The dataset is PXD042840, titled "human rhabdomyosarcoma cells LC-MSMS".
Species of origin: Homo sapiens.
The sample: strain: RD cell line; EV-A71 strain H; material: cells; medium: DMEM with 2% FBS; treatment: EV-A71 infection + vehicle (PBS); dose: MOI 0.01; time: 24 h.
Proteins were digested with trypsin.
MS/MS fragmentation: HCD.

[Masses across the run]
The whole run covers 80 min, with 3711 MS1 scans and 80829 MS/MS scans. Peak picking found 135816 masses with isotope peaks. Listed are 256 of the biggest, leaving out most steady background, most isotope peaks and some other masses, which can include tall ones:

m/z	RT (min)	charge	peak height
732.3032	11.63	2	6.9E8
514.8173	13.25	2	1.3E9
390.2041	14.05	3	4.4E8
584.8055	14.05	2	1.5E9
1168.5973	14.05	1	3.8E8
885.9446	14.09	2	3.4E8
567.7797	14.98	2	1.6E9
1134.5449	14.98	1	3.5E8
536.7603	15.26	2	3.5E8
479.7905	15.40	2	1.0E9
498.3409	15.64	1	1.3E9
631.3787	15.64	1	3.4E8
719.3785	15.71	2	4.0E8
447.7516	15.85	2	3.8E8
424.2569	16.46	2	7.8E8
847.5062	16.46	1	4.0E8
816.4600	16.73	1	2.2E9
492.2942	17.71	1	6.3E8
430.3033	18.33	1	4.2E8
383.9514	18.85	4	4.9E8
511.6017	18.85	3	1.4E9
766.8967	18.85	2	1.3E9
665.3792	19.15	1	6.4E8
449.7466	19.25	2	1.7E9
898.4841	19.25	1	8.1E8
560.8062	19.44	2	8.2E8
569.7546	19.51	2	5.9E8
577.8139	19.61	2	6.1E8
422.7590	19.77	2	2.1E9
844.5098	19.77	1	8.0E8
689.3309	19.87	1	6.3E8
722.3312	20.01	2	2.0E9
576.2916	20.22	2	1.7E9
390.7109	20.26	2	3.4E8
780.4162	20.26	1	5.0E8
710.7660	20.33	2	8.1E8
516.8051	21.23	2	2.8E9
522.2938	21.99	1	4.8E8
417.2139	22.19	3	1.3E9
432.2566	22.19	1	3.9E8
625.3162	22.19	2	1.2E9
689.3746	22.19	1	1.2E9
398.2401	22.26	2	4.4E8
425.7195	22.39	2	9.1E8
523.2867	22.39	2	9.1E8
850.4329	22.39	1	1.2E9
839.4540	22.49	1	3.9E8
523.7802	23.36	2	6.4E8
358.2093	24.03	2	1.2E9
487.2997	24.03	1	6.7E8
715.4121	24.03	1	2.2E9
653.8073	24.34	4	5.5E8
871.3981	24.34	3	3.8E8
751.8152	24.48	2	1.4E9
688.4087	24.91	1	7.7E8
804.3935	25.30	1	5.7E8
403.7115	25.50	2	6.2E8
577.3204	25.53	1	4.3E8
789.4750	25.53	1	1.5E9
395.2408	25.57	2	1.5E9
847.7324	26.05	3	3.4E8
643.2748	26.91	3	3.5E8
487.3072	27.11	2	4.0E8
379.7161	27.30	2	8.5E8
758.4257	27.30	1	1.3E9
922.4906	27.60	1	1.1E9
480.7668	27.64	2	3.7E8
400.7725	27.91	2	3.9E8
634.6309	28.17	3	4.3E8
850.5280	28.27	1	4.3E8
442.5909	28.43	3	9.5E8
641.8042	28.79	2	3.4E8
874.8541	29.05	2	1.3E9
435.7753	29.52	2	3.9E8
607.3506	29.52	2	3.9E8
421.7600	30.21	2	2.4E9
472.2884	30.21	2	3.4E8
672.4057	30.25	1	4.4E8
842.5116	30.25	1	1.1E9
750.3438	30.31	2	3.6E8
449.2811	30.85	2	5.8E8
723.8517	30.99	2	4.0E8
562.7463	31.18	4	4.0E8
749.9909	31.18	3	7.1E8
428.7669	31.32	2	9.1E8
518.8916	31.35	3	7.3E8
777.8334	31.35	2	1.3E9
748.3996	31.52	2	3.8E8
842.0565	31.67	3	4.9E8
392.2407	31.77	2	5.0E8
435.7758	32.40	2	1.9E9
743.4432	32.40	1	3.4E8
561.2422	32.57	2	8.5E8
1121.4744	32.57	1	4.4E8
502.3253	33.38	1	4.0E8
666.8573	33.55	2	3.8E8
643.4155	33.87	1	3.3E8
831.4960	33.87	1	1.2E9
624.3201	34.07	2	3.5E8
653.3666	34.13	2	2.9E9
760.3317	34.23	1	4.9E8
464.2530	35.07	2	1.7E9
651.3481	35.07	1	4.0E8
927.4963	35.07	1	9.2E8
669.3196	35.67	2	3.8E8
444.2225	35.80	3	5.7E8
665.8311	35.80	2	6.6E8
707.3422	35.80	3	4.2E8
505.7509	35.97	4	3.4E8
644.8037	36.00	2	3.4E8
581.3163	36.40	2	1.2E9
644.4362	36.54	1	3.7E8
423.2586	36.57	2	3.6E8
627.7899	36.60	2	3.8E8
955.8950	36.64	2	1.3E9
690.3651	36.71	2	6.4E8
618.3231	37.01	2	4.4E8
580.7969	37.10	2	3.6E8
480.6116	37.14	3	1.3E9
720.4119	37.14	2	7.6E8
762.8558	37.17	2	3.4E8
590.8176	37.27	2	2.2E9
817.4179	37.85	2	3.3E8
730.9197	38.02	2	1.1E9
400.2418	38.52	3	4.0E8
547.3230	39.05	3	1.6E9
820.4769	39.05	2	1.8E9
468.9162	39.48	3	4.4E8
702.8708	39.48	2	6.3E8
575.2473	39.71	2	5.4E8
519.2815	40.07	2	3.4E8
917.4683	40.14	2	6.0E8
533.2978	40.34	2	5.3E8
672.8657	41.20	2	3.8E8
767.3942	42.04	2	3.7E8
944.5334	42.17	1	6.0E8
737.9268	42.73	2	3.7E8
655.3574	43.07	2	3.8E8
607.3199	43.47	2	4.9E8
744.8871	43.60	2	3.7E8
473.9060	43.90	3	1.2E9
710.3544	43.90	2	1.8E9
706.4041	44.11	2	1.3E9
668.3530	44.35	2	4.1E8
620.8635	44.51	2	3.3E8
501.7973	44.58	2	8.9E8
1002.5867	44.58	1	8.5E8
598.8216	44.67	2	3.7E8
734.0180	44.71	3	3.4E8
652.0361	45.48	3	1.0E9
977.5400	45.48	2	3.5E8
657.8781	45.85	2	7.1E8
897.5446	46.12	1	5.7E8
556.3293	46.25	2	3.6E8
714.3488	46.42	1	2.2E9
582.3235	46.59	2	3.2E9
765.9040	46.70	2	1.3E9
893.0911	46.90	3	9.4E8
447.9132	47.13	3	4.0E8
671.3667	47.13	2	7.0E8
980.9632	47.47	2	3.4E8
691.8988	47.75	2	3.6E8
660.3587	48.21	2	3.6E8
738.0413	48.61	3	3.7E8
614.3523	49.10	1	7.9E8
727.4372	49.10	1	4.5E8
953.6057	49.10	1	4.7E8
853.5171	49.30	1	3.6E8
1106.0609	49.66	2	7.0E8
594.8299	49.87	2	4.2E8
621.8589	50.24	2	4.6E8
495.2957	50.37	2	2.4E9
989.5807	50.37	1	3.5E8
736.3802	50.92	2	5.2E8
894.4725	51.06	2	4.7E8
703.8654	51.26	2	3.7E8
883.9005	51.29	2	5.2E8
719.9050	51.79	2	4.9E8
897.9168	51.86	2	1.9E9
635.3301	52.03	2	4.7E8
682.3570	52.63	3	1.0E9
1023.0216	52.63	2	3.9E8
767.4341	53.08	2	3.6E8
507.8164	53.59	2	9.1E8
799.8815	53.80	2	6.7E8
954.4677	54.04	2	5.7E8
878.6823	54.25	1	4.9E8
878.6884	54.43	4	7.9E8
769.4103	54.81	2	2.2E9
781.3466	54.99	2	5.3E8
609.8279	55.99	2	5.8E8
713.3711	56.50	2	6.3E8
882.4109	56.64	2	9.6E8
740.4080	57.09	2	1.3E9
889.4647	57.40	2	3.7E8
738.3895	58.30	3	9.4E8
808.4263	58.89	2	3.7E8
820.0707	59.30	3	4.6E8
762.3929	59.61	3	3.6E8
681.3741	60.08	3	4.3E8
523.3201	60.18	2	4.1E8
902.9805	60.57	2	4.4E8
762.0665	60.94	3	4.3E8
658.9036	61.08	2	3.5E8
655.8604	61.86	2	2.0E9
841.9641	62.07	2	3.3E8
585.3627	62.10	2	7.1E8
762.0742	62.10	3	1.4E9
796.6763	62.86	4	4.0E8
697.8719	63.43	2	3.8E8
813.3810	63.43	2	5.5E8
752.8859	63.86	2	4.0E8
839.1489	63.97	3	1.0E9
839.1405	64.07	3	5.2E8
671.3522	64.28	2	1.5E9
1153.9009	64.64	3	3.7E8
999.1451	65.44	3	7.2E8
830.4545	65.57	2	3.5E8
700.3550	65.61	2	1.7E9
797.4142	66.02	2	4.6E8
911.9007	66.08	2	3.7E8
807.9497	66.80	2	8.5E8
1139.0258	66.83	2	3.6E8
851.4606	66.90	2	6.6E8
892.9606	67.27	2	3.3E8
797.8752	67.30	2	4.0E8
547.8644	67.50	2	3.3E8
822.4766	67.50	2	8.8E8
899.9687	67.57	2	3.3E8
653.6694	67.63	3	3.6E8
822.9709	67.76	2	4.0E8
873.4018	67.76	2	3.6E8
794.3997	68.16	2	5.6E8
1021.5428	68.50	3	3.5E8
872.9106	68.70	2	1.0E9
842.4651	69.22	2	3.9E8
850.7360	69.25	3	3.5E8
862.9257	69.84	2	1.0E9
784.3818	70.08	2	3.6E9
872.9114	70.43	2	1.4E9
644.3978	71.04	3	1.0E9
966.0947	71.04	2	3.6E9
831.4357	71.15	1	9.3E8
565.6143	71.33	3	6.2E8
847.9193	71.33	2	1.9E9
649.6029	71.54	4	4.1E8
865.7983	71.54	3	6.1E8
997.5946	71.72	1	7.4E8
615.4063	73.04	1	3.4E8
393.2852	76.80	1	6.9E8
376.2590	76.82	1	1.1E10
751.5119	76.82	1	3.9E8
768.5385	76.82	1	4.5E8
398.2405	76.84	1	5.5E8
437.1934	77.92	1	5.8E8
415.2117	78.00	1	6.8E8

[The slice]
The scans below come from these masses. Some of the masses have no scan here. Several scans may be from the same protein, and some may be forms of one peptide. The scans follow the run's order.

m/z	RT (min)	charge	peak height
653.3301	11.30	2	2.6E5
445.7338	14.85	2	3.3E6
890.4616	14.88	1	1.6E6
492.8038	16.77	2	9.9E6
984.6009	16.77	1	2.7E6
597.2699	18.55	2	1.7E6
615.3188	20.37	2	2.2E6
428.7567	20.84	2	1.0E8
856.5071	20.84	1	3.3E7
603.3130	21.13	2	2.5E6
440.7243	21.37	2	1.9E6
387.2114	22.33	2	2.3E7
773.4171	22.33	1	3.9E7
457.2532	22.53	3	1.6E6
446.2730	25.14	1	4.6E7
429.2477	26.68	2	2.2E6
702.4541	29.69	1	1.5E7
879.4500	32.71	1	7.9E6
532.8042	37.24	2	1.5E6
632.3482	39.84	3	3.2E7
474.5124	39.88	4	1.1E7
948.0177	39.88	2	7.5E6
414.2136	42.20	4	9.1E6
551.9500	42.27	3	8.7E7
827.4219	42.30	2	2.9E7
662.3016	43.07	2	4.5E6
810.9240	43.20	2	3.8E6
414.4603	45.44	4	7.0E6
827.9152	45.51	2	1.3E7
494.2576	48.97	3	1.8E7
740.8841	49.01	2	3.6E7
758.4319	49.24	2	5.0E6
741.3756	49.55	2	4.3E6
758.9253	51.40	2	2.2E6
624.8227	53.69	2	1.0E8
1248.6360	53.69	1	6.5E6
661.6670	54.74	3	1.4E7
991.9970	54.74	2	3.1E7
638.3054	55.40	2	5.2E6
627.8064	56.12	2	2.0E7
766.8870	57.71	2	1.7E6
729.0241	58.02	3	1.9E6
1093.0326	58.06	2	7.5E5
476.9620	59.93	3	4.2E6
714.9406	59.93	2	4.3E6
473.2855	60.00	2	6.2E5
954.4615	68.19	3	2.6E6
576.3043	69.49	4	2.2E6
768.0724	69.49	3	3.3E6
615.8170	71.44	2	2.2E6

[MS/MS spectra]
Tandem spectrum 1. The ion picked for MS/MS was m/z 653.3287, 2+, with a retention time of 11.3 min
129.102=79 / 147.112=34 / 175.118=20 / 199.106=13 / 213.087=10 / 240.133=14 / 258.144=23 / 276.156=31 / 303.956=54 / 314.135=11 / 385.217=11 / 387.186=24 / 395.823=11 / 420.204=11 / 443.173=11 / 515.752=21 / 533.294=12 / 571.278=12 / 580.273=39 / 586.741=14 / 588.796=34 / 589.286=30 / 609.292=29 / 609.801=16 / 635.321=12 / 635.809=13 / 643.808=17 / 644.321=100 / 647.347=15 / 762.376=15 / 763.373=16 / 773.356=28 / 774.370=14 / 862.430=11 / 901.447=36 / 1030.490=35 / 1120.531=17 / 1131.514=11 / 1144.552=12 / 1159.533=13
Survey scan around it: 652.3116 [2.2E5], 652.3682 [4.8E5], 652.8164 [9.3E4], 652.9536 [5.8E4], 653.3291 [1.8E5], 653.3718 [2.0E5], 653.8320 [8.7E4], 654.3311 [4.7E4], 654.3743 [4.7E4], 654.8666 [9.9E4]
Rank 1: ERVEQMKEEK
Est. probability: 95%
Not ruled out: nothing close
Ions assigned:
parent-H2O^2	644.321
y1-H2O	129.102
b9^2	580.273
b7	901.447
b8	1030.490
y1	147.112
y9^2	588.796
y2	276.156
b6	773.356
b6^2	387.186
y2-H2O	258.144
b8^2	515.752
y6-H2O	774.370
b9	1159.533
y4	533.294
b9-H2O^2	571.278
b3	385.217

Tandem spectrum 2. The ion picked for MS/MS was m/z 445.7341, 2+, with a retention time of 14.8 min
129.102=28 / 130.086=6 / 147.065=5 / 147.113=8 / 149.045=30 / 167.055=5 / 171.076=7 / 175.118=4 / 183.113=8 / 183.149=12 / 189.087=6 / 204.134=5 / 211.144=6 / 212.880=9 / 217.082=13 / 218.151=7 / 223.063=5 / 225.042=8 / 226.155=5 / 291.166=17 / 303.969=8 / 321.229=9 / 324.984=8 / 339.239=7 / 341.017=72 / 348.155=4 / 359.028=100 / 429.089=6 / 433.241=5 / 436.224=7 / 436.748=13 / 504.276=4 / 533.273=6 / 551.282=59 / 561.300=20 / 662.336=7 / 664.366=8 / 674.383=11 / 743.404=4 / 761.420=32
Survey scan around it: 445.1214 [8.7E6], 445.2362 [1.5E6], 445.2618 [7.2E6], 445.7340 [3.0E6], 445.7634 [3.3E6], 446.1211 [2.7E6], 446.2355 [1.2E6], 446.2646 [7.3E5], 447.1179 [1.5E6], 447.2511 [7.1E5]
Rank 1: TDLGAAAGSK
Est. probability: 99%
Not ruled out: nothing close
Ions assigned:
y1-H2O	129.102
y7	561.300
y3	291.166
b2	217.082
y8	674.383
y1	147.113
y1-NH3	130.086
a2	189.087
y5	433.241
y6	504.276

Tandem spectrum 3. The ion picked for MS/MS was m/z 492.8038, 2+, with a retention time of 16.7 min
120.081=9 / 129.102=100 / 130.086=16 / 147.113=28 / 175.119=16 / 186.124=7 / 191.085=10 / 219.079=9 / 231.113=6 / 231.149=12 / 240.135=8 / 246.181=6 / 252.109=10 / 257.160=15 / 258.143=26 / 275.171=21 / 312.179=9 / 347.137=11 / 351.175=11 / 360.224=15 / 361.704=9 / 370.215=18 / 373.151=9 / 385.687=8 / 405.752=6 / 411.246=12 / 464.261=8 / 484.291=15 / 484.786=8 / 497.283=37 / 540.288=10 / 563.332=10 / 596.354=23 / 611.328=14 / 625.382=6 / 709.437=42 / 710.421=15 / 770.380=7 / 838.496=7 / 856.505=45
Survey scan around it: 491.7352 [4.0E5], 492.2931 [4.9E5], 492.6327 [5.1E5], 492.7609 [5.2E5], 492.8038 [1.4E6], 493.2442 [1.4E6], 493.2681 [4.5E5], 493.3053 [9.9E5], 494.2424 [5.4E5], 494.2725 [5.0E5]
Rank 1: KFLVHNVK
Est. probability: 99%
Not ruled out: nothing close
Ions assigned:
y1-H2O	129.102
y7	856.505
y6	709.437
y4	497.283
y1	147.113
y5	596.354
b6^2	370.215
y1-NH3	130.086
y3	360.224
parent-NH3^2	484.291
int. VHN	351.175
int. HN	252.109
F immonium	120.081
b6-NH3^2	361.704
int. LVHN	464.261
b7	838.496
y2	246.181
b5	625.382

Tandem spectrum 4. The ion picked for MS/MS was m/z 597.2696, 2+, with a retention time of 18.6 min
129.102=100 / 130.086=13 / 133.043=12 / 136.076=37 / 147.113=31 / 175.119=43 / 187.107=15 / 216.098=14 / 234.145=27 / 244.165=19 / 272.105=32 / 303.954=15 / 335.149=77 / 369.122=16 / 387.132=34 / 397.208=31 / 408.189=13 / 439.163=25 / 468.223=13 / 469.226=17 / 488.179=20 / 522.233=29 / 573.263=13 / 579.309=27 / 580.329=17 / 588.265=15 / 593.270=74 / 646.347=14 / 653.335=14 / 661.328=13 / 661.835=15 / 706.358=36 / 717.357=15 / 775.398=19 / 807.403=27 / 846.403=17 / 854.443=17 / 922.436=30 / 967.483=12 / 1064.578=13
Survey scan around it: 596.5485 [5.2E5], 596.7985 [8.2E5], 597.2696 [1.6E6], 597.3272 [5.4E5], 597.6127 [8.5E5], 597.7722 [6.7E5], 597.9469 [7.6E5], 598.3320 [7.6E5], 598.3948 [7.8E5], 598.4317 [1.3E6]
Rank 1: C(+39.99)KDTLANC(+57.02)TK
Est. probability: 75%
Not ruled out: something unlisted [25%]
Ions assigned:
y1-H2O	129.102
y5	593.270
y6	706.358
b3	387.132
b2	272.105
y1	147.113
y8	922.436
y4	522.233
y7	807.403
b4	488.179
b3-H2O	369.122
parent-H2O^2	588.265
y1-NH3	130.086
y3	408.189
C(cam) immonium	133.043

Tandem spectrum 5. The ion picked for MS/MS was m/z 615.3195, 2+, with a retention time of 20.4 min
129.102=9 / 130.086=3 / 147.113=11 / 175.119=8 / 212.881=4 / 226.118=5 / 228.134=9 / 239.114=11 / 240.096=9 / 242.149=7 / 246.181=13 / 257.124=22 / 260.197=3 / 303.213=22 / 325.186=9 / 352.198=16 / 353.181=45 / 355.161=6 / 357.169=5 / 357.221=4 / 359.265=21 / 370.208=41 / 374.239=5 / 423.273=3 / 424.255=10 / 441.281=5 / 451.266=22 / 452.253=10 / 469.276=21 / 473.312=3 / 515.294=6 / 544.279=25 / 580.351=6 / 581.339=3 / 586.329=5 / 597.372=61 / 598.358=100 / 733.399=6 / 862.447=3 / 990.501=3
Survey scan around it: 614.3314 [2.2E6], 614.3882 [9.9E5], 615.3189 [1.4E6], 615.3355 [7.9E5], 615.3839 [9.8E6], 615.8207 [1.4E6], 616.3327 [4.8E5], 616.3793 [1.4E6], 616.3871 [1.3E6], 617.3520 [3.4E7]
Rank 1: AAPGAEFAPN(+0.98)KR
Est. probability: 90%
Not ruled out: nothing close
Ions assigned:
y10^2	544.279
y2	303.213
y1	175.119
y4	515.294
y6	733.399
y5	586.329
y7	862.447
y9	990.501

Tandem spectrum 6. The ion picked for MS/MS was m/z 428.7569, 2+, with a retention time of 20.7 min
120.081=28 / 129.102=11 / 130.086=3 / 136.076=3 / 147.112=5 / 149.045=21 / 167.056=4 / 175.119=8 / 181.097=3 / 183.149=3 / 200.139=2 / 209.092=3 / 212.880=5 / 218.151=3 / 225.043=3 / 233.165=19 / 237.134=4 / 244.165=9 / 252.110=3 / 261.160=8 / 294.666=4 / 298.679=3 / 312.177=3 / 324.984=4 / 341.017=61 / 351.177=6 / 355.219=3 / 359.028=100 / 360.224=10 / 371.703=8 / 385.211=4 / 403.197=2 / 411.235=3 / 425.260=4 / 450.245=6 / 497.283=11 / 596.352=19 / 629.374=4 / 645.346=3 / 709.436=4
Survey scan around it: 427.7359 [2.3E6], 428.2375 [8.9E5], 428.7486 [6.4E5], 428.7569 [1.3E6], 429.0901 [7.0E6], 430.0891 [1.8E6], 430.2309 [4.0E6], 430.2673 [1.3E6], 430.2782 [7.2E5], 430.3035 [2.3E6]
Compared with scan 3, the neutral mass is about 128.09 Da lighter. Shared peaks include scan 3's y1, y5 and y6. Shifted by that mass: scan 3's b5 to 497.283 (b4 here).
Rank 1: FLVHNVK
Est. probability: 99%
Not ruled out: nothing close
Ions assigned:
F immonium	120.081
y5	596.352
a2	233.165
b4	497.283
y1-H2O	129.102
b3	360.224
b2	261.160
int. VHN	351.177
int. VHNV	450.245
y1	147.112
y6	709.436
y6^2	355.219
y5^2	298.679
y1-NH3	130.086

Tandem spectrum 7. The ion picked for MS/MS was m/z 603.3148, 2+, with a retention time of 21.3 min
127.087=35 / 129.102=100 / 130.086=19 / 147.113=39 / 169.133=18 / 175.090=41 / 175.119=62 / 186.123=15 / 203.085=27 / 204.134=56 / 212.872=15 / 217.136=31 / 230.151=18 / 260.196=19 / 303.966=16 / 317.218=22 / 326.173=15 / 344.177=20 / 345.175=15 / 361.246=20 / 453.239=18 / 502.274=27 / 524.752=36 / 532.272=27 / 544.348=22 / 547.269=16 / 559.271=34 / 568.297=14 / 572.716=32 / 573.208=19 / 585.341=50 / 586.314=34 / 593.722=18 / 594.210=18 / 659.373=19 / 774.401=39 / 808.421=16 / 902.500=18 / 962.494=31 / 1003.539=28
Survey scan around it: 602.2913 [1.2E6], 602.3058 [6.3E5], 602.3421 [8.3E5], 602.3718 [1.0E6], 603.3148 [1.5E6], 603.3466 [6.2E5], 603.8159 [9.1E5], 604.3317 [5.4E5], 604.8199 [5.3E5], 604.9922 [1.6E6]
Rank 1: AMTKDN(+0.98)NLLGK
Est. probability: 95%
Not ruled out: AMTKDNN(+0.98)LLGK [5%]
Too few site-determining ions to place the modification firmly.
Ions assigned, taking the likeliest candidate:
y1-H2O	129.102
y2	204.134
a2	175.090
y7	774.401
y1	147.113
y9	1003.539
b2	203.085
y9^2	502.274
y3	317.218
y5	544.348
y6	659.373
y1-NH3	130.086
y8	902.500
y2-H2O	186.123
int. TKD	345.175

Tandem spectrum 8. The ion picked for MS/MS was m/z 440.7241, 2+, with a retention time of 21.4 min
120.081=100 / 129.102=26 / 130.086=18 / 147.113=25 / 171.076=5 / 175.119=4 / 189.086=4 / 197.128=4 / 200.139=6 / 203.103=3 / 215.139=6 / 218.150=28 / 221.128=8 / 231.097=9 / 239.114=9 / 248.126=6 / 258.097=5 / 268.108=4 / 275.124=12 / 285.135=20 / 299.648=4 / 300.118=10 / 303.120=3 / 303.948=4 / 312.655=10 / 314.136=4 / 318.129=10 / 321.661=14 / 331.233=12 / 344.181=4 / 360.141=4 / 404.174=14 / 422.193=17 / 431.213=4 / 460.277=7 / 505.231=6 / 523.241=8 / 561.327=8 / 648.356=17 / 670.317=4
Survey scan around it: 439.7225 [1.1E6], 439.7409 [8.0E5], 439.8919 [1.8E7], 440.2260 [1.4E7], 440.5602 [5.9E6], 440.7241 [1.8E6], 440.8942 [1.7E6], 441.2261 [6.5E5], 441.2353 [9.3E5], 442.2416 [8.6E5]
Rank 1: GFDETLAK
Est. probability: 35%
Not ruled out: GTLDPVEK and a sodium ion in place of a proton (+21.982 Da), position not fixed by the fragments [25%]; something unlisted [40%]
The evidence is split between these peptides.
Ions assigned, taking the likeliest candidate:
F immonium	120.081
y2	218.150
y1-H2O	129.102
y1	147.113
y1-NH3	130.086
y3	331.233
int. ET	231.097
y5	561.327
int. TL	215.139
y2-H2O	200.139
int. TL-H2O	197.128
int. ETL	344.181
int. ET-CO	203.103

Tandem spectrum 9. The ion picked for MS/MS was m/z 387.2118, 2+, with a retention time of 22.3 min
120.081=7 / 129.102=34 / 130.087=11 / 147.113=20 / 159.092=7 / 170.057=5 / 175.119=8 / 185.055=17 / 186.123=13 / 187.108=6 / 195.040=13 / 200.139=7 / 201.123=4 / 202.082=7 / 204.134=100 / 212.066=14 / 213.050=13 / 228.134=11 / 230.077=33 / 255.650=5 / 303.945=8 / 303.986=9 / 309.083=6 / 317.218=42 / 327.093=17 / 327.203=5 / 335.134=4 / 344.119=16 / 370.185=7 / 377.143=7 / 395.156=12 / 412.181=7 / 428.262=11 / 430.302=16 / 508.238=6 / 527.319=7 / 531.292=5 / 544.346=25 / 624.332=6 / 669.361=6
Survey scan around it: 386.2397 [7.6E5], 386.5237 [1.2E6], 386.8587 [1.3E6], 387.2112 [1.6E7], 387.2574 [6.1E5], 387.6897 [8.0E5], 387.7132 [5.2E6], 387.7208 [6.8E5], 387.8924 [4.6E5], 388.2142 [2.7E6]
Relative to scan 7, the neutral mass is about 432.21 Da lighter. Recurring here: that scan's y1, y2, y3 and y5.
Rank 1: DNNLLGK
Est. probability: 99%
Not ruled out: nothing close
Ions assigned:
y2	204.134
y3	317.218
y1-H2O	129.102
b2	230.077
y5	544.346
y1	147.113
b3-NH3	327.093
y4	430.302
b3	344.119
b2-H2O	212.066
y2-H2O	186.123
b2-NH3	213.050
int. NL	228.134
y1-NH3	130.087
a2	202.082
int. NL-CO	200.139
y5-NH3	527.319
y2-NH3	187.108

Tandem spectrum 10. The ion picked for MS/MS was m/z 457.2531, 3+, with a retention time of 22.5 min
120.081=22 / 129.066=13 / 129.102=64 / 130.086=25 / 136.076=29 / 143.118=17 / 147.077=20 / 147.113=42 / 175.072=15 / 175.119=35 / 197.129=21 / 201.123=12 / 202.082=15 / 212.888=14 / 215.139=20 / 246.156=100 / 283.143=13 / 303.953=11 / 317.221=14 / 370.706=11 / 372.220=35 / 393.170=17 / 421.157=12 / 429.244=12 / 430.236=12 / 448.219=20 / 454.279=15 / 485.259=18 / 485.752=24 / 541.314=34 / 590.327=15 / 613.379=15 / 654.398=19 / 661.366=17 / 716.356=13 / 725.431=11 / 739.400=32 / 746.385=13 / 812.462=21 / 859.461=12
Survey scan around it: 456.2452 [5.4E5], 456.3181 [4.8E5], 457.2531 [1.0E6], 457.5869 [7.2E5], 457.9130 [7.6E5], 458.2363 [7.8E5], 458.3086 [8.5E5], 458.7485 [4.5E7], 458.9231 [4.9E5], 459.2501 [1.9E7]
Rank 1: KSNVESALSHGLK
Est. probability: 99%
Not ruled out: nothing close
Ions assigned:
y1-H2O	129.102
y1	147.113
y5	541.314
y1-NH3	130.086
y8	812.462
y6	654.398
y4	454.279
y3	317.221
b7	716.356
b4	429.244
y7	725.431

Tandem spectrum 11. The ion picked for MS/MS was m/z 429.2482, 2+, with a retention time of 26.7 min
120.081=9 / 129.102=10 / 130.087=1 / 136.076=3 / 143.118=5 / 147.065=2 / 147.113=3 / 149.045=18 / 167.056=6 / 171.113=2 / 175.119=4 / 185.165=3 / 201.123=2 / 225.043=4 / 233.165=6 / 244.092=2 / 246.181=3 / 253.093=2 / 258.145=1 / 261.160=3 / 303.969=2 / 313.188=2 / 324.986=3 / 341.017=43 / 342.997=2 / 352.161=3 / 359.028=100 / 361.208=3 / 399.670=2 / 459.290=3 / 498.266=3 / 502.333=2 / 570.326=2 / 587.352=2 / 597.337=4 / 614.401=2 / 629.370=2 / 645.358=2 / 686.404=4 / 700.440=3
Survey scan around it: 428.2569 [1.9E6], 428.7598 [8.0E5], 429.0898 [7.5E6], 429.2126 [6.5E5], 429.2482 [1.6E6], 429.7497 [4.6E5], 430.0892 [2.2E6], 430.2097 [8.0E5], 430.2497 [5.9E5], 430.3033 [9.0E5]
Relative to scan 6, this peptide measures about 0.98 Da heavier. The peaks in common include scan 6's b2 and y1. Shifted by that mass: that scan's y5 to 597.337.
Rank 1: FLVHN(+0.98)VK
Est. probability: 85%
Not ruled out: something unlisted [15%]
Ions assigned:
y1-H2O	129.102
F immonium	120.081
a2	233.165
y5	597.337
y1	147.113
y3	361.208
b2	261.160
y2	246.181
y4	498.266
y1-NH3	130.087

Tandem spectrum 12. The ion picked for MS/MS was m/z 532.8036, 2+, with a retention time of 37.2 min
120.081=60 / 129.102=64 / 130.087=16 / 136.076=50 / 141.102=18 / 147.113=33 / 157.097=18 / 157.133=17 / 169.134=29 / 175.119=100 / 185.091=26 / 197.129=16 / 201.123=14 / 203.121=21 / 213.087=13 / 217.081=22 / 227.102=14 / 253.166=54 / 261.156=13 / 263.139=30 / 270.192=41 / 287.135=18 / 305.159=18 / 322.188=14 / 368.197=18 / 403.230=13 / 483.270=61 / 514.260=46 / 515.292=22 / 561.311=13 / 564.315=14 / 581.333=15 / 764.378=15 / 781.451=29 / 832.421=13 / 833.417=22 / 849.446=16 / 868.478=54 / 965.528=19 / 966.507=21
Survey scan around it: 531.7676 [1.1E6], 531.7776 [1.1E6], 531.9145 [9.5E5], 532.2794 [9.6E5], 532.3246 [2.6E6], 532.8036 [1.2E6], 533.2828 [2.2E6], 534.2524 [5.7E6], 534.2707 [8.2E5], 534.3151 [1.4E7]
Rank 1: VPSSLAYSLK
Est. probability: 99%
Not ruled out: nothing close
Ions assigned:
y1-H2O	129.102
y9^2	483.270
y8	868.478
Y immonium	136.076
y1	147.113
a2	169.134
y7	781.451
y9	965.528
b2	197.129
y1-NH3	130.087
y5	581.333

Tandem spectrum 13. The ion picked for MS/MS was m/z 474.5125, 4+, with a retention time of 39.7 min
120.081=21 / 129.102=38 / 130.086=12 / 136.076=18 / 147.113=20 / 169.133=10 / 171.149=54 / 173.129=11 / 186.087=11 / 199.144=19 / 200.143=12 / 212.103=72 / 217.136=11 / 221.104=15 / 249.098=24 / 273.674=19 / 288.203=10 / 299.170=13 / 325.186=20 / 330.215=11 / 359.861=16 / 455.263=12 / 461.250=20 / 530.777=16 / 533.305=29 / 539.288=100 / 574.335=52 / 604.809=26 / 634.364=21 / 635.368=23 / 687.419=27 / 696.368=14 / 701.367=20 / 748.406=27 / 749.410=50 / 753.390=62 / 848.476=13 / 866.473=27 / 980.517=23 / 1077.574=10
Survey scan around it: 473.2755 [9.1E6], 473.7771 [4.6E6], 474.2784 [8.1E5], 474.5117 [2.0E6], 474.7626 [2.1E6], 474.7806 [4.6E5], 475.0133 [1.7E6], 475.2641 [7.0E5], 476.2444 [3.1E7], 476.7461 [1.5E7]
Rank 1: FKGQILMPNIGYGSNKK
Est. probability: 99%
Not ruled out: nothing close
Ions assigned:
y10^2	539.288
int. PN	212.103
y7	753.390
b5	574.335
y1-H2O	129.102
y5	533.305
y8	866.473
b6	687.419
y11^2	604.809
y9	980.517
F immonium	120.081
b13-H2O^2	701.367
y1	147.113
int. PNI	325.186
b4	461.250
Y immonium	136.076
y10^3	359.861
y10-NH3^2	530.777
y6	696.368
int. GQI	299.170
y1-NH3	130.086
int. GQ	186.087
y10	1077.574

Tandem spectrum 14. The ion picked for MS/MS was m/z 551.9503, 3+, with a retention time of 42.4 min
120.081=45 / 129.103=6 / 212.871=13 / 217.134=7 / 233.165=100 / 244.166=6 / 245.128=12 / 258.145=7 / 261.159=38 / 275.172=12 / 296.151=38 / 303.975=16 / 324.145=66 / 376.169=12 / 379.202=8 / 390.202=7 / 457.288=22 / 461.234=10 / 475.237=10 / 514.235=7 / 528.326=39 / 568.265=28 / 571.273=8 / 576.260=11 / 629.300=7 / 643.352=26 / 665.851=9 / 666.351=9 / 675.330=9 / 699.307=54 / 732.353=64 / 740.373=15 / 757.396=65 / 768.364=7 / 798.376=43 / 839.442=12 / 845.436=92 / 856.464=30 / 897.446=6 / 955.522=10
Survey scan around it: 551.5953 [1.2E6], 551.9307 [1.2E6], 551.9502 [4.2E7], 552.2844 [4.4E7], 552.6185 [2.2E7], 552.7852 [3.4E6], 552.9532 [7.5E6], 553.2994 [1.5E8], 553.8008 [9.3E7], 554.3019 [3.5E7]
Rank 1: HWPFMVVNDAGRPK
Est. probability: 99%
Not ruled out: nothing close
Ions assigned:
b2	324.145
y7	757.396
b5	699.307
F immonium	120.081
b6	798.376
y5	528.326
a2	296.151
y8	856.464
b4	568.265
y6	643.352
y4	457.288
y7-NH3	740.373
int. PFM	376.169
int. PF	245.128
y8-NH3	839.442
int. PFMV	475.237
y12^2+i	666.351
y12^2	665.851
y7^2	379.202
int. PF-CO	217.134
y2	244.166
b7	897.446
y1-H2O	129.103

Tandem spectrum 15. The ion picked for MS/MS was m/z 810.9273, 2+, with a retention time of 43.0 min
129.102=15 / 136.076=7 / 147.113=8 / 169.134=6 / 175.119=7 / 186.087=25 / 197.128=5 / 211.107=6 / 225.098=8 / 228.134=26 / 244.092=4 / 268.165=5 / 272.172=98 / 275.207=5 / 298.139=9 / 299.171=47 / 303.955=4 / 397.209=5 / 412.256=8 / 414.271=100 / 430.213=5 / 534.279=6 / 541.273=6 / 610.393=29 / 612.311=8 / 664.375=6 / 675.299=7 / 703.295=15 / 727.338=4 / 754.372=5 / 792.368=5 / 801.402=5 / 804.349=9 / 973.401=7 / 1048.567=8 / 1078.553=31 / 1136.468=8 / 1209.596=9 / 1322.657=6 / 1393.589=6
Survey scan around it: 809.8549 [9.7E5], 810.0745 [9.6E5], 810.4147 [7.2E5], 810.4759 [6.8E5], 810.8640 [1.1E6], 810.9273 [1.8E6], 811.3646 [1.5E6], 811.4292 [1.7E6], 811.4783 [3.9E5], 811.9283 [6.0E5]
Rank 1: GQILMPNIGYGSN(+0.98)KK
Est. probability: 90%
Not ruled out: nothing close
Ions assigned:
b3	299.171
y10	1078.553
b2	186.087
y1-H2O	129.102
y11	1209.596
y1	147.113
b4	412.256
Y immonium	136.076
y7	754.372
y2	275.207

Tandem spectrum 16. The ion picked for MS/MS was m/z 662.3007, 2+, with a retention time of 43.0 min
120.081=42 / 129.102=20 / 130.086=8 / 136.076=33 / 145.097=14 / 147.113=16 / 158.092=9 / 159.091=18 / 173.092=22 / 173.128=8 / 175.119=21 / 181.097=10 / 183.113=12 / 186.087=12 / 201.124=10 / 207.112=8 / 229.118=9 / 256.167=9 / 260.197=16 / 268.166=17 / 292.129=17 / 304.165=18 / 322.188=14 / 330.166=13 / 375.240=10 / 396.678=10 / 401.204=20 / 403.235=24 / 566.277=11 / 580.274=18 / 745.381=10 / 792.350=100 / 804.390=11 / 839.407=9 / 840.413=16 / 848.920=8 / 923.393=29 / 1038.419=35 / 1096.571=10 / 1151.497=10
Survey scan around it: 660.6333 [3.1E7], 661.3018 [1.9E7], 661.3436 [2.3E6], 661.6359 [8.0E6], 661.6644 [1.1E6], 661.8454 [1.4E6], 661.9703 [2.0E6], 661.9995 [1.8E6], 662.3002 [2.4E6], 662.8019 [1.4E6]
Rank 1: ATLDMPDEEFR
Est. probability: 99%
Not ruled out: nothing close
Ions assigned:
y6	792.350
F immonium	120.081
y8	1038.419
y7	923.393
b2	173.092
y1	175.119
b4	401.204
y4	580.274
b3-H2O	268.166
a2	145.097
y2	322.188
int. TLD	330.166
int. LD-CO	201.124
y9	1151.497
y6^2	396.678
int. LD	229.118
y1-NH3	158.092

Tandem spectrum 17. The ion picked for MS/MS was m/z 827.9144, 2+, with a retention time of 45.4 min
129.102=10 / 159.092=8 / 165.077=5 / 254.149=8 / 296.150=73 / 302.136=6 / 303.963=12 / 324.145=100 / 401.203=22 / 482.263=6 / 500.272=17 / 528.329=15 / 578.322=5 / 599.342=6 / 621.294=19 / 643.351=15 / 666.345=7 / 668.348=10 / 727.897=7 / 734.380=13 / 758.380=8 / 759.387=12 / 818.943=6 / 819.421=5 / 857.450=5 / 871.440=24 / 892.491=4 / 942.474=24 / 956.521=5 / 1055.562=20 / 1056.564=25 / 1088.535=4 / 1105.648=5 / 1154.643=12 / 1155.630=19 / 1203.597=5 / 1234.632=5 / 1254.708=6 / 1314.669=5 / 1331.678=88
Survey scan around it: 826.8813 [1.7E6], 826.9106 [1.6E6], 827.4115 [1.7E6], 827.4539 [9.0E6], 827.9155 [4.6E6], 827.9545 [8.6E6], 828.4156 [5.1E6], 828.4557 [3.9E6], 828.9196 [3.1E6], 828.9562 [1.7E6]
Relative to scan 14, the neutral mass is about 0.99 Da heavier. Shared peaks include scan 14's b2, y5 and y6. Shifted by that mass, divided by the ion's charge: scan 14's y7 to 758.380, y8 to 857.450, y12^2 to 666.345.
Rank 1: HWPFMVVN(+0.98)DAGRPK
Est. probability: 99%
Not ruled out: nothing close
Ions assigned:
b2	324.145
y12	1331.678
a2	296.150
y5	528.329
y6	643.351
y13^2	759.387
y1-H2O	129.102
W immonium	159.092
y7	758.380
y12^2	666.345
y12-NH3	1314.669
y9	956.521
y8	857.450
y11	1234.632

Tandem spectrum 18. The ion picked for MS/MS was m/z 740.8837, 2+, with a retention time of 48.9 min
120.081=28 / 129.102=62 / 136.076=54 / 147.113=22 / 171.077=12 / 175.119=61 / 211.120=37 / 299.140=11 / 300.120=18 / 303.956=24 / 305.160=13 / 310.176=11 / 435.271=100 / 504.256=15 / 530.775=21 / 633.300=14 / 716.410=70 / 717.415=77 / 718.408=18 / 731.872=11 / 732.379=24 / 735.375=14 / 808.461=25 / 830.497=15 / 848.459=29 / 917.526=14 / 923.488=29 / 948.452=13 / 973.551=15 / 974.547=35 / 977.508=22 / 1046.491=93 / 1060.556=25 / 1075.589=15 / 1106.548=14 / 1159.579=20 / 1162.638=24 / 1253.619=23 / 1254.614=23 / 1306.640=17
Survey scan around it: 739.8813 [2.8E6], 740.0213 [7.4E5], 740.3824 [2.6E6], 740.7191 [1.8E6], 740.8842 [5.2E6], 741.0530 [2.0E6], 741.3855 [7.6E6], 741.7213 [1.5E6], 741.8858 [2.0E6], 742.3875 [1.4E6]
Rank 1: ARFEELNADLFR
Est. probability: 99%
Not ruled out: nothing close
Ions assigned:
y3	435.271
b9	1046.491
y1	175.119
b2-NH3	211.120
y7	848.459
F immonium	120.081
y10+i	1254.614
y10	1253.619
y8	977.508
b10	1159.579
b11	1306.640
b4	504.256
y9	1106.548
y6	735.375
b5	633.300
y2-NH3	305.160
parent-H2O^2	731.872

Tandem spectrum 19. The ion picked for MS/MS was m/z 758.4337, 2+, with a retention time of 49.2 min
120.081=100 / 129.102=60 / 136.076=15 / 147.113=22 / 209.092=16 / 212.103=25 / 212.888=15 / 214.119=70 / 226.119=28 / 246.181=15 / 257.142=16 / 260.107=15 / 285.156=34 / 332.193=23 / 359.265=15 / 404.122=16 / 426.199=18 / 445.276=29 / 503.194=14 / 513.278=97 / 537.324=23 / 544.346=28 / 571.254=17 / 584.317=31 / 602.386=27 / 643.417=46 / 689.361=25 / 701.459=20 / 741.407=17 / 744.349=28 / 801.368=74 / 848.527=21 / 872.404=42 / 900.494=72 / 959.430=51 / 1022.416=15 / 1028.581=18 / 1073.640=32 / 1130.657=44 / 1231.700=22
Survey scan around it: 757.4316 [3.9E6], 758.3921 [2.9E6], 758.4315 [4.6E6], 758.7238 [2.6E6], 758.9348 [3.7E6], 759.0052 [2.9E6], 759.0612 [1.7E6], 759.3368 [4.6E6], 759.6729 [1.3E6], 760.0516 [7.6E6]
Rank 1: VNATGPQFVSGVIVK
Est. probability: 99%
Not ruled out: nothing close
Ions assigned:
F immonium	120.081
b2	214.119
y1-H2O	129.102
y11	1130.657
b3	285.156
y10	1073.640
y6	602.386
y10^2	537.324
y1	147.113
y12	1231.700
y8	848.527
y7	701.459
b5-NH3	426.199
y3	359.265
y2	246.181

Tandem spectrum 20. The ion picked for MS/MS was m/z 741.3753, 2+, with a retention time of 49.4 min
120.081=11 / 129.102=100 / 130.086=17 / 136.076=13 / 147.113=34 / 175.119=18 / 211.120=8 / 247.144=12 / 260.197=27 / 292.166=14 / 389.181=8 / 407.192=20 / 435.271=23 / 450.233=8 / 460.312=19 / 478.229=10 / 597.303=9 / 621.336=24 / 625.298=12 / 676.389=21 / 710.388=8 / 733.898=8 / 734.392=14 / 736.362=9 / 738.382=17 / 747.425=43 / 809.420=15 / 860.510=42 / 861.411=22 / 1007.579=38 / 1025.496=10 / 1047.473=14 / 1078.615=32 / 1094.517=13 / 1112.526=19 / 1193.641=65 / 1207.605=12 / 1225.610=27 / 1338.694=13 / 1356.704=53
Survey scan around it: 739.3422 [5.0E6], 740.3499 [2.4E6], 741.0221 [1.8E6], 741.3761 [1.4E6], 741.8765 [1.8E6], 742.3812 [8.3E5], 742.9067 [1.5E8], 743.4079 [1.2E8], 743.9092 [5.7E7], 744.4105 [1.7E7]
Compared with scan 18, this peptide measures about 0.98 Da heavier. The peaks in common include that scan's y1 and y3. Moved by the same mass: scan 18's b9 to 1047.473, y6 to 736.362.
Rank 1: ARFEELN(+0.98)ADLFR
Est. probability: 75%
Not ruled out: something unlisted [25%]
Ions assigned:
y5	621.336
y3	435.271
b7	861.411
y1	175.119
b9	1047.473
F immonium	120.081
y6	736.362
b2-NH3	211.120

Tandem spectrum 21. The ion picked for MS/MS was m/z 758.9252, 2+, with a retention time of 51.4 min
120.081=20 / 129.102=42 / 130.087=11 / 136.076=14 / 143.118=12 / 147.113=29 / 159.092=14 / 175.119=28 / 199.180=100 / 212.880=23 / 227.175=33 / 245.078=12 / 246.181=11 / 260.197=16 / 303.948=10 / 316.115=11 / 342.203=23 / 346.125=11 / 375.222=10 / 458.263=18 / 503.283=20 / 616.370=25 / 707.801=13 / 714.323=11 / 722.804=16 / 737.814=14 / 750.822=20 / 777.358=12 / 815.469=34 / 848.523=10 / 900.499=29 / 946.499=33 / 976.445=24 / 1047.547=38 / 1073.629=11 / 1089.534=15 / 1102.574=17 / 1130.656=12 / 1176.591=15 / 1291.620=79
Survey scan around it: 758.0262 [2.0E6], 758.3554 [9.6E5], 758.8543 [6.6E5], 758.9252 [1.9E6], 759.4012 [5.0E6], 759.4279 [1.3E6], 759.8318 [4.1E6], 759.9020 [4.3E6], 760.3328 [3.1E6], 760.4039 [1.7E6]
Relative to scan 19, the neutral mass is about 0.98 Da heavier. Recurring here: scan 19's y1, y2, y8, y10 and y11.
Rank 1: VN(+0.98)ATGPQFVSGVIVK
Est. probability: 90%
Not ruled out: nothing close
Ions assigned:
y1-H2O	129.102
y1	147.113
F immonium	120.081
y11	1130.656
y10	1073.629
y1-NH3	130.087
y2	246.181
y8	848.523

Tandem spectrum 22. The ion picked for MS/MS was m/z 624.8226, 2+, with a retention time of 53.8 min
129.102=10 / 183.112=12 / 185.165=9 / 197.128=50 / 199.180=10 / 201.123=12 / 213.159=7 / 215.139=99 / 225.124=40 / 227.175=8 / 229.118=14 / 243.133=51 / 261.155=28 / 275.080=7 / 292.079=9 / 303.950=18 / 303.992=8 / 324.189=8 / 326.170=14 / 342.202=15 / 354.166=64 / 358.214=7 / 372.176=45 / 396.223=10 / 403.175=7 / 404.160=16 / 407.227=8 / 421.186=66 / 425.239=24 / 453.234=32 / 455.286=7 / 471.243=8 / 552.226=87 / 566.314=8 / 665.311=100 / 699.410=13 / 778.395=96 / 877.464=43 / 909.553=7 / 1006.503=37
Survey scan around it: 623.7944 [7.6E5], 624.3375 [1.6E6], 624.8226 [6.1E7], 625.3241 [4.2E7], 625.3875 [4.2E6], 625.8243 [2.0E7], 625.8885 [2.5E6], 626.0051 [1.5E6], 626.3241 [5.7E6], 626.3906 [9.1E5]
Rank 1: ELEVLLMC(+57.02)NK
Est. probability: 99%
Not ruled out: nothing close
Ions assigned:
y5	665.311
a2	215.139
y6	778.395
y4	552.226
y3	421.186
b3-H2O	354.166
b2	243.133
b3	372.176
y7	877.464
b2-H2O	225.124
y8	1006.503
b4-H2O	453.234
y2	261.155
y3-NH3	404.160
int. LEV	342.202
int. EV	229.118
int. EV-CO	201.123
y1-H2O	129.102
int. LL-CO	199.180
int. MC(+57.02)	292.079
int. VL-CO	185.165
int. LEV-H2O	324.189
b5-H2O	566.314
int. LL	227.175
b4	471.243
int. LLM	358.214
int. VL	213.159
y3-H2O	403.175
int. LEVL	455.286
int. C(+57.02)N	275.080

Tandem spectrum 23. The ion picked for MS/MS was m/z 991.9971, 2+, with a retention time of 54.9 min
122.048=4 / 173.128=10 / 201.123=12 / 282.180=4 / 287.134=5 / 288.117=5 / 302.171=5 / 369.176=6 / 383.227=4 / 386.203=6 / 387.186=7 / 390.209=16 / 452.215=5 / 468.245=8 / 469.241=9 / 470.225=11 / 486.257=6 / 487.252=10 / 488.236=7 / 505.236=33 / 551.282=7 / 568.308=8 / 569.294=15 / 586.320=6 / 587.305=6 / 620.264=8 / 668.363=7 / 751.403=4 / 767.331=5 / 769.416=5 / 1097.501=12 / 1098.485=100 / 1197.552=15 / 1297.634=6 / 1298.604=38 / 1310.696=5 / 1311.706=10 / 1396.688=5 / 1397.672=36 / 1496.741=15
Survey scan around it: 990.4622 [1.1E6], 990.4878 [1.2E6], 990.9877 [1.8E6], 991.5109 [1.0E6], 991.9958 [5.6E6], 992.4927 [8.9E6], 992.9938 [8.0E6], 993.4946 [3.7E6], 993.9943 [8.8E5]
Rank 1: TVTNAVVTVPAYFN(+0.98)DSQR
Est. probability: 99%
Not ruled out: nothing close
Ions assigned:
y9	1098.485
y11	1298.604
y12	1397.672
y4	505.236
y3	390.209
y13	1496.741
b6-NH3	569.294
y10	1197.552
b2	201.123
b5-NH3	470.225
b5	487.252
a2	173.128
b5-H2O	469.241
y5	620.264
b6-H2O	568.308
b7-NH3	668.363
b6	586.320
int. VTNA	386.203
b8-NH3	769.416
y6	767.331
int. TNA	287.134
b3	302.171

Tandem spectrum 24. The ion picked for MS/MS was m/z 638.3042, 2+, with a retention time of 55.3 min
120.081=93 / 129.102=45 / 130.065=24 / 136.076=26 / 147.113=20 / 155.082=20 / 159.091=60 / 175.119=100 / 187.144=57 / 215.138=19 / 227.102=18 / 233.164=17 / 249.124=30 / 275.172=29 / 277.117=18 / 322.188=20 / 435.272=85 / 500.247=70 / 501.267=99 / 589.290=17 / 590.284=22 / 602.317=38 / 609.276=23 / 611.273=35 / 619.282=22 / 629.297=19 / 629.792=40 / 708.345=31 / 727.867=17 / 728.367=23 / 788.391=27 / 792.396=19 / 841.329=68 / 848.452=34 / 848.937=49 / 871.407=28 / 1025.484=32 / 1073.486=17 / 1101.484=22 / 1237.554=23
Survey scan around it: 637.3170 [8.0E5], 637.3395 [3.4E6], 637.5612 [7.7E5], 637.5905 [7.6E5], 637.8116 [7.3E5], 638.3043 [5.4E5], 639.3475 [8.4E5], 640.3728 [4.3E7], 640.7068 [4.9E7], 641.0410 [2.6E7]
Rank 1: no reliable match

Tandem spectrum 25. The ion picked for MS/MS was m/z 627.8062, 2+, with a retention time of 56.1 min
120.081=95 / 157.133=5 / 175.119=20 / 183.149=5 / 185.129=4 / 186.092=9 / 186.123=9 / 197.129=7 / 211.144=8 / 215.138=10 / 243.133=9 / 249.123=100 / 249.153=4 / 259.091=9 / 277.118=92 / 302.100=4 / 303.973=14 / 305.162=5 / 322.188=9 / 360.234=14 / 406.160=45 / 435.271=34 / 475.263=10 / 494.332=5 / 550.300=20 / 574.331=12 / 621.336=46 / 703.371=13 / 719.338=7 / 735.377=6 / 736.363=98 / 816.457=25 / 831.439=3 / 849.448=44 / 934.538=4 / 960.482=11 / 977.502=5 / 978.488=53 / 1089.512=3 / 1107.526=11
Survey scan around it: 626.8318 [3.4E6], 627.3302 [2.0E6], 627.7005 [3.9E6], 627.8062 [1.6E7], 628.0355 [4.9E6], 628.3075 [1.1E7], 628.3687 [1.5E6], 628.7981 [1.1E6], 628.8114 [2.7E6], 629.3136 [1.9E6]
Rank 1: FEELN(+0.98)ADLFR
Est. probability: 99%
Not ruled out: nothing close
Ions assigned:
a2	249.123
y6	736.363
F immonium	120.081
b2	277.118
y8	978.488
y5	621.336
b3	406.160
y7	849.448
y3	435.271
y1	175.119
y4	550.300
y8-H2O	960.482
y9	1107.526
int. EL-CO	215.138
y2	322.188
int. EE	259.091
int. EL	243.133
y6-NH3	719.338
y2-NH3	305.162
int. N(+0.98)AD	302.100
y9-H2O	1089.512
y7-H2O	831.439

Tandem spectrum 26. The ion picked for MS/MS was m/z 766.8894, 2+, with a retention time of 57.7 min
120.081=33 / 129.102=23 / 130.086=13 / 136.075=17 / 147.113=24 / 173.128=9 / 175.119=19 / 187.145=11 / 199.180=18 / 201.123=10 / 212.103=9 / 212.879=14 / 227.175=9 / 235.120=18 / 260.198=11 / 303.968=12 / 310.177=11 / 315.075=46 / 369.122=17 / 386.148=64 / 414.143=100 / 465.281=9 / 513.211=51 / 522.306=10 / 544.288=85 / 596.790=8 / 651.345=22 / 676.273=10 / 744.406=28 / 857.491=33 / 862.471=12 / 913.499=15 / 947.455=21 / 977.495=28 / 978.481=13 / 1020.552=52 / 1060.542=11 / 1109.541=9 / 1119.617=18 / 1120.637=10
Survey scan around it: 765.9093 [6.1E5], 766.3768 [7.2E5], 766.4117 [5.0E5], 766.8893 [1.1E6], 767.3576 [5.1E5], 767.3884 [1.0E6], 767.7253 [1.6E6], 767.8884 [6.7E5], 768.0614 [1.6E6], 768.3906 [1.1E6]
Rank 1: C(+39.99)GNVVYISIPHYK
Est. probability: 40%
Not ruled out: something unlisted [60%]
Ions assigned:
b4	414.143
y4	544.288
a4	386.148
y8	1020.552
b5	513.211
b3	315.075
y7	857.491
y6	744.406
y1	147.113
y1-H2O	129.102
y9	1119.617
int. PH	235.120
Y immonium	136.075
y1-NH3	130.086
y2	310.177
int. IS	201.123
b6	676.273
int. IS-CO	173.128

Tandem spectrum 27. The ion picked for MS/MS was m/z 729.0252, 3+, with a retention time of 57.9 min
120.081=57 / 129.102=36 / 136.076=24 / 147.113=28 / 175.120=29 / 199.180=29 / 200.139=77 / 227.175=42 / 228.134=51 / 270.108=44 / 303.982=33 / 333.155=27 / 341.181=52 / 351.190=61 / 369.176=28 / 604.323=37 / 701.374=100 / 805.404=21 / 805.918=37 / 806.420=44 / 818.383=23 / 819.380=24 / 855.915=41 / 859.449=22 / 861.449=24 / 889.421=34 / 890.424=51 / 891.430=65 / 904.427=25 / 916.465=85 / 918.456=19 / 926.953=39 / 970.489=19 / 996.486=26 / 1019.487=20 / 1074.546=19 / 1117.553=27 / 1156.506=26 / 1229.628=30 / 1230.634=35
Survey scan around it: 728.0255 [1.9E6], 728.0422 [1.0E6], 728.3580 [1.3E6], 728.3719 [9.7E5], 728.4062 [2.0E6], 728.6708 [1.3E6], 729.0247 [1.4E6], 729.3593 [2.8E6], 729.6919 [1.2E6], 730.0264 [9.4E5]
Rank 1: FGQAATMEGIGAIGGTPPAFNR and a sodium ion in place of a proton (+21.982 Da), position not fixed by the fragments
Est. probability: 90%
Not ruled out: nothing close
Ions assigned:
y6	701.374
y9	916.465
y18^2	891.430
y6^2	351.190
F immonium	120.081
int. GIG	228.134
y17^2	855.915
y19^2	926.953
y5	604.323
y1	175.120
b3	333.155
b12	1156.506
y8	859.449
y16^2	805.404
y21^2	1019.487
y19-NH3^2	918.456

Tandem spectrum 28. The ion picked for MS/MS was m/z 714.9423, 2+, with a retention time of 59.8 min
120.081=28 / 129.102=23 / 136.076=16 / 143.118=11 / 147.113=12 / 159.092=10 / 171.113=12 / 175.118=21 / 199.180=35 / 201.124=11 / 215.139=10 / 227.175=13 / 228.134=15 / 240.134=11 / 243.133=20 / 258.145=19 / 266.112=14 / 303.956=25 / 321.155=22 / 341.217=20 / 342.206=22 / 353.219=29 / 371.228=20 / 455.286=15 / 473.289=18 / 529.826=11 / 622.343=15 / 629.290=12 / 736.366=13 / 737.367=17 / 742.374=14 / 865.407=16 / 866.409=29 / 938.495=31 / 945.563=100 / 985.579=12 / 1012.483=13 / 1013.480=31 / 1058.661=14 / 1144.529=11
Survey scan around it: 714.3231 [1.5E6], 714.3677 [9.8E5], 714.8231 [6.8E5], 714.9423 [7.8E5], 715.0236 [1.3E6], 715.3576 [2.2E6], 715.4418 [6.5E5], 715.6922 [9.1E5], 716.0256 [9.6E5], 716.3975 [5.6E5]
Rank 1: AVSILPLLGHGVPR
Est. probability: 99%
Not ruled out: nothing close
Ions assigned:
y9	945.563
b4-H2O	353.219
y1	175.118
b4	371.228
b3	258.145
y9^2	473.289
y6	622.343
b2	171.113
b3-H2O	240.134
a2	143.118
b11^2	529.826

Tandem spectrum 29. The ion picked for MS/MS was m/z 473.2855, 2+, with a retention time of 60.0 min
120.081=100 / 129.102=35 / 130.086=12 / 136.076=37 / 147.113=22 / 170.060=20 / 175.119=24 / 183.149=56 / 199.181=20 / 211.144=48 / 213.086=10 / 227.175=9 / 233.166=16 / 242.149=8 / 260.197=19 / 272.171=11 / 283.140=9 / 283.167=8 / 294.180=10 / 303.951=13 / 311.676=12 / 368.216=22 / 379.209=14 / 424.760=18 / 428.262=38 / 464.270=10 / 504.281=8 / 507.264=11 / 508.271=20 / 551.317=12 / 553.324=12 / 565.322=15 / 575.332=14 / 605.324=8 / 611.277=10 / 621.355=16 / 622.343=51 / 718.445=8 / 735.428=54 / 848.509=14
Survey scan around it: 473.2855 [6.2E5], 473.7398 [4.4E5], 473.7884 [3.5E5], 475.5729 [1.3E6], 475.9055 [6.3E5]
Rank 1: PLLGHGVPR
Est. probability: 99%
Not ruled out: nothing close
Ions assigned:
a2	183.149
y7	735.428
y6	622.343
b2	211.144
y4	428.262
y1	175.119
y7^2	368.216
int. LL-CO	199.181
y8^2	424.760
y5	565.322
b6	575.332
y8	848.509
y6^2	311.676
y2	272.171
int. LL	227.175
y6-NH3	605.324
y5^2	283.167

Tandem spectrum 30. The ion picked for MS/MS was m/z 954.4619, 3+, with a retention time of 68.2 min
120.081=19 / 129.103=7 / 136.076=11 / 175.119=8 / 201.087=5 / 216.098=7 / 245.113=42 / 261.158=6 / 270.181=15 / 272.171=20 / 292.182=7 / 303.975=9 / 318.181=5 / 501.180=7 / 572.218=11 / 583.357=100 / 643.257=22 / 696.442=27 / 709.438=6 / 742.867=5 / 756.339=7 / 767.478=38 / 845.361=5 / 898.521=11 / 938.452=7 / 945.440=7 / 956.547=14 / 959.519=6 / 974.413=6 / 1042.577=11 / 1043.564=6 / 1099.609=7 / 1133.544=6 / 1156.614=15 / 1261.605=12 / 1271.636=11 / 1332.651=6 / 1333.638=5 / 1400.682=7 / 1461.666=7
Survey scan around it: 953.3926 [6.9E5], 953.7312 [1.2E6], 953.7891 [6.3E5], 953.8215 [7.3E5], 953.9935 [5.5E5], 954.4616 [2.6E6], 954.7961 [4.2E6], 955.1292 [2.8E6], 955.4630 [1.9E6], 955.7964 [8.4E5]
Rank 1: VGLFAEMTHFQAEEDGGSGMALPTLPR
Est. probability: 99%
Not ruled out: nothing close
Ions assigned:
y5	583.357
y7	767.478
y6	696.442
y2	272.171
F immonium	120.081
y12	1156.614
b3	270.181
b11	1261.605
y13	1271.636
y10	1042.577
y8	898.521
y1	175.119
b13	1461.666
y11	1099.609
y18^2	938.452
y14	1400.682
a2	129.103
y5^2	292.182
b10	1133.544
b12	1332.651
int. LF	261.158
int. AE	201.087
int. GLF	318.181

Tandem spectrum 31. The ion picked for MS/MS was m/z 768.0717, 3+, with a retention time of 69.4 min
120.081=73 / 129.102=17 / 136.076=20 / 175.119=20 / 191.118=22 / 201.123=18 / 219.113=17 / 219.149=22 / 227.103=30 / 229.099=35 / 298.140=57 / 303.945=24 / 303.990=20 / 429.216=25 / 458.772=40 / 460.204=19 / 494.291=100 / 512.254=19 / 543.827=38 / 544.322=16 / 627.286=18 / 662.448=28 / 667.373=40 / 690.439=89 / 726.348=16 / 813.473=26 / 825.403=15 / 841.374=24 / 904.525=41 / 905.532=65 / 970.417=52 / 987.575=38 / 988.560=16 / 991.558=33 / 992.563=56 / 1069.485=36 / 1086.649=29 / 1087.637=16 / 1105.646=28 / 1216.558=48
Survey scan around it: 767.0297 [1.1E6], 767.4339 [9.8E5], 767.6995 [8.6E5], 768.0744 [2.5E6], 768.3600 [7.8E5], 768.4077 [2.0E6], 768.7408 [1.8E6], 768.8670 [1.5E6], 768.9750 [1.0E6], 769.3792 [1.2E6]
Rank 1: RLHLGIPEAVFVEDVDSFMK
Est. probability: 99%
Not ruled out: nothing close
Ions assigned:
b9^2	494.291
b6	690.439
F immonium	120.081
int. PEA	298.140
y8	970.417
y10	1216.558
b8^2	458.772
b9	987.575
b10^2	543.827
y9	1069.485
int. PE	227.103
b10	1086.649
a6	662.448
y7	841.374
y4	512.254
y5	627.286
y1-H2O	129.102
y6	726.348

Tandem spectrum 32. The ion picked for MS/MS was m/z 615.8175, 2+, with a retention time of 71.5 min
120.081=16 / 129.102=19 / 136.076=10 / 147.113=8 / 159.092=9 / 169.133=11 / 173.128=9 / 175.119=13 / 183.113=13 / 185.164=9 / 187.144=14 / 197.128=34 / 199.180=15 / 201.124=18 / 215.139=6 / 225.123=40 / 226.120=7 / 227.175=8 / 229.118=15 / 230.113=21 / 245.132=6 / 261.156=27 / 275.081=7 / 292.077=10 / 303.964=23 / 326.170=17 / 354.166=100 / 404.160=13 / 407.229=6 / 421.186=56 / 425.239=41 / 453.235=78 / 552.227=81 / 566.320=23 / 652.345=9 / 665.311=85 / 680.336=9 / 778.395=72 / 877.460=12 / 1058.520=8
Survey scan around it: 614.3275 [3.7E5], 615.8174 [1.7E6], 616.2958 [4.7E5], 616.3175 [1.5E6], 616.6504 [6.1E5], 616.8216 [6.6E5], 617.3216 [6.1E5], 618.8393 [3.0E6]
Against scan 22, this peptide measures about 18.01 Da lighter. Shared peaks include scan 22's y2, y3, y4, y5, y6 and y7. Moved by the same mass: scan 22's b2 to 225.123, b3 to 354.166, b4 to 453.235.
Rank 1: E(-18.01)LEVLLMC(+57.02)NK
Est. probability: 50%
Not ruled out: ELE(-18.01)VLLMC(+57.02)NK [40%]
Too few site-determining ions to place the modification firmly.
Ions assigned, taking the likeliest candidate:
b3	354.166
y5	665.311
y4	552.227
b4	453.235
y6	778.395
y3	421.186
a4	425.239
b2	225.123
a2	197.128
y2	261.156
b5	566.320
y1-H2O	129.102
int. EV-CO	201.124
a3	326.170
int. LL-CO	199.180
int. EV	229.118
y3-NH3	404.160
y7	877.460
int. MC(+57.02)	292.077
int. LL	227.175
y1	147.113
int. C(+57.02)N	275.081
int. LM	245.132

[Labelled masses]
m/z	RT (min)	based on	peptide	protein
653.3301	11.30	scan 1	ERVEQMKEEK	INCENP
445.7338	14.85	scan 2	TDLGAAAGSK	NHP2
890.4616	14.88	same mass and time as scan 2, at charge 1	TDLGAAAGSK	NHP2
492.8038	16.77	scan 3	KFLVHNVK	RPL32
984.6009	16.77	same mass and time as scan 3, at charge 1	KFLVHNVK	RPL32
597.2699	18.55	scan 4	C(+39.99)KDTLANC(+57.02)TK (uncertain)	ARHGEF2, if the peptide is right
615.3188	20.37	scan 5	AAPGAEFAPN(+0.98)KR	NONO
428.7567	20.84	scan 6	FLVHNVK	RPL32
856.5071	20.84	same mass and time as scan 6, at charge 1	FLVHNVK	RPL32
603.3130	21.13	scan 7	AMTKDN(+0.98)NLLGK (site uncertain)	HSPA8 (or a close relative)
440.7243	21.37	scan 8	GFDETLAK (only a guess)	-
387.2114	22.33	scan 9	DNNLLGK	HSPA8 (or a close relative)
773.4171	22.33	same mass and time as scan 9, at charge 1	DNNLLGK	HSPA8 (or a close relative)
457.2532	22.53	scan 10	KSNVESALSHGLK	NOL8
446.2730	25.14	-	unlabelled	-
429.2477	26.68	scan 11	FLVHN(+0.98)VK	RPL32
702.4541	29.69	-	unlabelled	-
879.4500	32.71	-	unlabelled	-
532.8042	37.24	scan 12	VPSSLAYSLK	INCENP
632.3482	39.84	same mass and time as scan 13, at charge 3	FKGQILMPNIGYGSNKK	RPL32
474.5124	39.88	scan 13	FKGQILMPNIGYGSNKK	RPL32
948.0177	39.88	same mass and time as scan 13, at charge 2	FKGQILMPNIGYGSNKK	RPL32
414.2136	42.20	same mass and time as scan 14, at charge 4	HWPFMVVNDAGRPK	HSPA8
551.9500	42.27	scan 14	HWPFMVVNDAGRPK	HSPA8
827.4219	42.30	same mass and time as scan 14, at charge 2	HWPFMVVNDAGRPK	HSPA8
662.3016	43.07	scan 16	ATLDMPDEEFR	C8orf33
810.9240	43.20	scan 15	GQILMPNIGYGSN(+0.98)KK	RPL32
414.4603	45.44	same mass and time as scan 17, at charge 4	HWPFMVVN(+0.98)DAGRPK	HSPA8
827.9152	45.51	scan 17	HWPFMVVN(+0.98)DAGRPK	HSPA8
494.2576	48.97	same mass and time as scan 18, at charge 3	ARFEELNADLFR	HSPA8 (or a close relative)
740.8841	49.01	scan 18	ARFEELNADLFR	HSPA8 (or a close relative)
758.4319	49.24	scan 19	VNATGPQFVSGVIVK	LARP7
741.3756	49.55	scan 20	ARFEELN(+0.98)ADLFR (uncertain)	HSPA8 (or a close relative), if the peptide is right
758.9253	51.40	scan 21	VN(+0.98)ATGPQFVSGVIVK	LARP7
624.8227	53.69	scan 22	ELEVLLMC(+57.02)NK	RPL32
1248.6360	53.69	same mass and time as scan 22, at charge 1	ELEVLLMC(+57.02)NK	RPL32
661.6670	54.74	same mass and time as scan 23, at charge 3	TVTNAVVTVPAYFN(+0.98)DSQR	HSPA8
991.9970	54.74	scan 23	TVTNAVVTVPAYFN(+0.98)DSQR	HSPA8
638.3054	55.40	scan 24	unlabelled	-
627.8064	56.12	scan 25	FEELN(+0.98)ADLFR	HSPA8 (or a close relative)
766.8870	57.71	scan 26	C(+39.99)GNVVYISIPHYK (only a guess)	LARP7, if the peptide is right
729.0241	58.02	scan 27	FGQAATMEGIGAIGGTPPAFNR + a sodium ion in place of a proton (+21.982 Da) (site open)	NONO
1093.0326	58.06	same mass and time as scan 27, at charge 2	FGQAATMEGIGAIGGTPPAFNR plus a sodium ion in place of a proton (+21.982 Da), site not determined	NONO
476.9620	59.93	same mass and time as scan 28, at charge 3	AVSILPLLGHGVPR	WBP11
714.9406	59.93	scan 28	AVSILPLLGHGVPR	WBP11
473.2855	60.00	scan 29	PLLGHGVPR	WBP11
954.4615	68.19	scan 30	VGLFAEMTHFQAEEDGGSGMALPTLPR	ARHGEF2
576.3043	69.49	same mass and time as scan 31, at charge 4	RLHLGIPEAVFVEDVDSFMK	VBP1
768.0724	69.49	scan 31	RLHLGIPEAVFVEDVDSFMK	VBP1
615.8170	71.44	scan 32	E(-18.01)LEVLLMC(+57.02)NK (site uncertain)	RPL32

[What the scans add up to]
- Scans 1 and 12: 2 peptides of Inner centromere protein (INCENP, Q9NQS7). These scans cover residues 586-595 and 907-916 of its 918 residues.
- Scans 3, 6, 11, 13, 15, 22 and 32: 5 peptides of Large ribosomal subunit protein eL32 (RPL32, P62910). These scans cover residues 49-65 and 76-93 of its 135 residues.
- Scans 5 and 27: 2 peptides of Non-POU domain-containing octamer-binding protein (NONO, Q15233). These scans cover residues 435-468 of its 471 residues.
- Scans 7, 9, 14, 17, 18, 23 and 25: 6 peptides of Heat shock cognate 71 kDa protein (HSPA8, P11142). These scans cover residues 89-102, 138-155, 300-311 and 448-458 of its 646 residues. 4 of the peptides could also come from a close relative. Scan 20 may belong here too.
- Scans 28 and 29: 2 peptides of WW domain-binding protein 11 (WBP11, Q9Y2W2). These scans cover residues 179-192 of its 641 residues.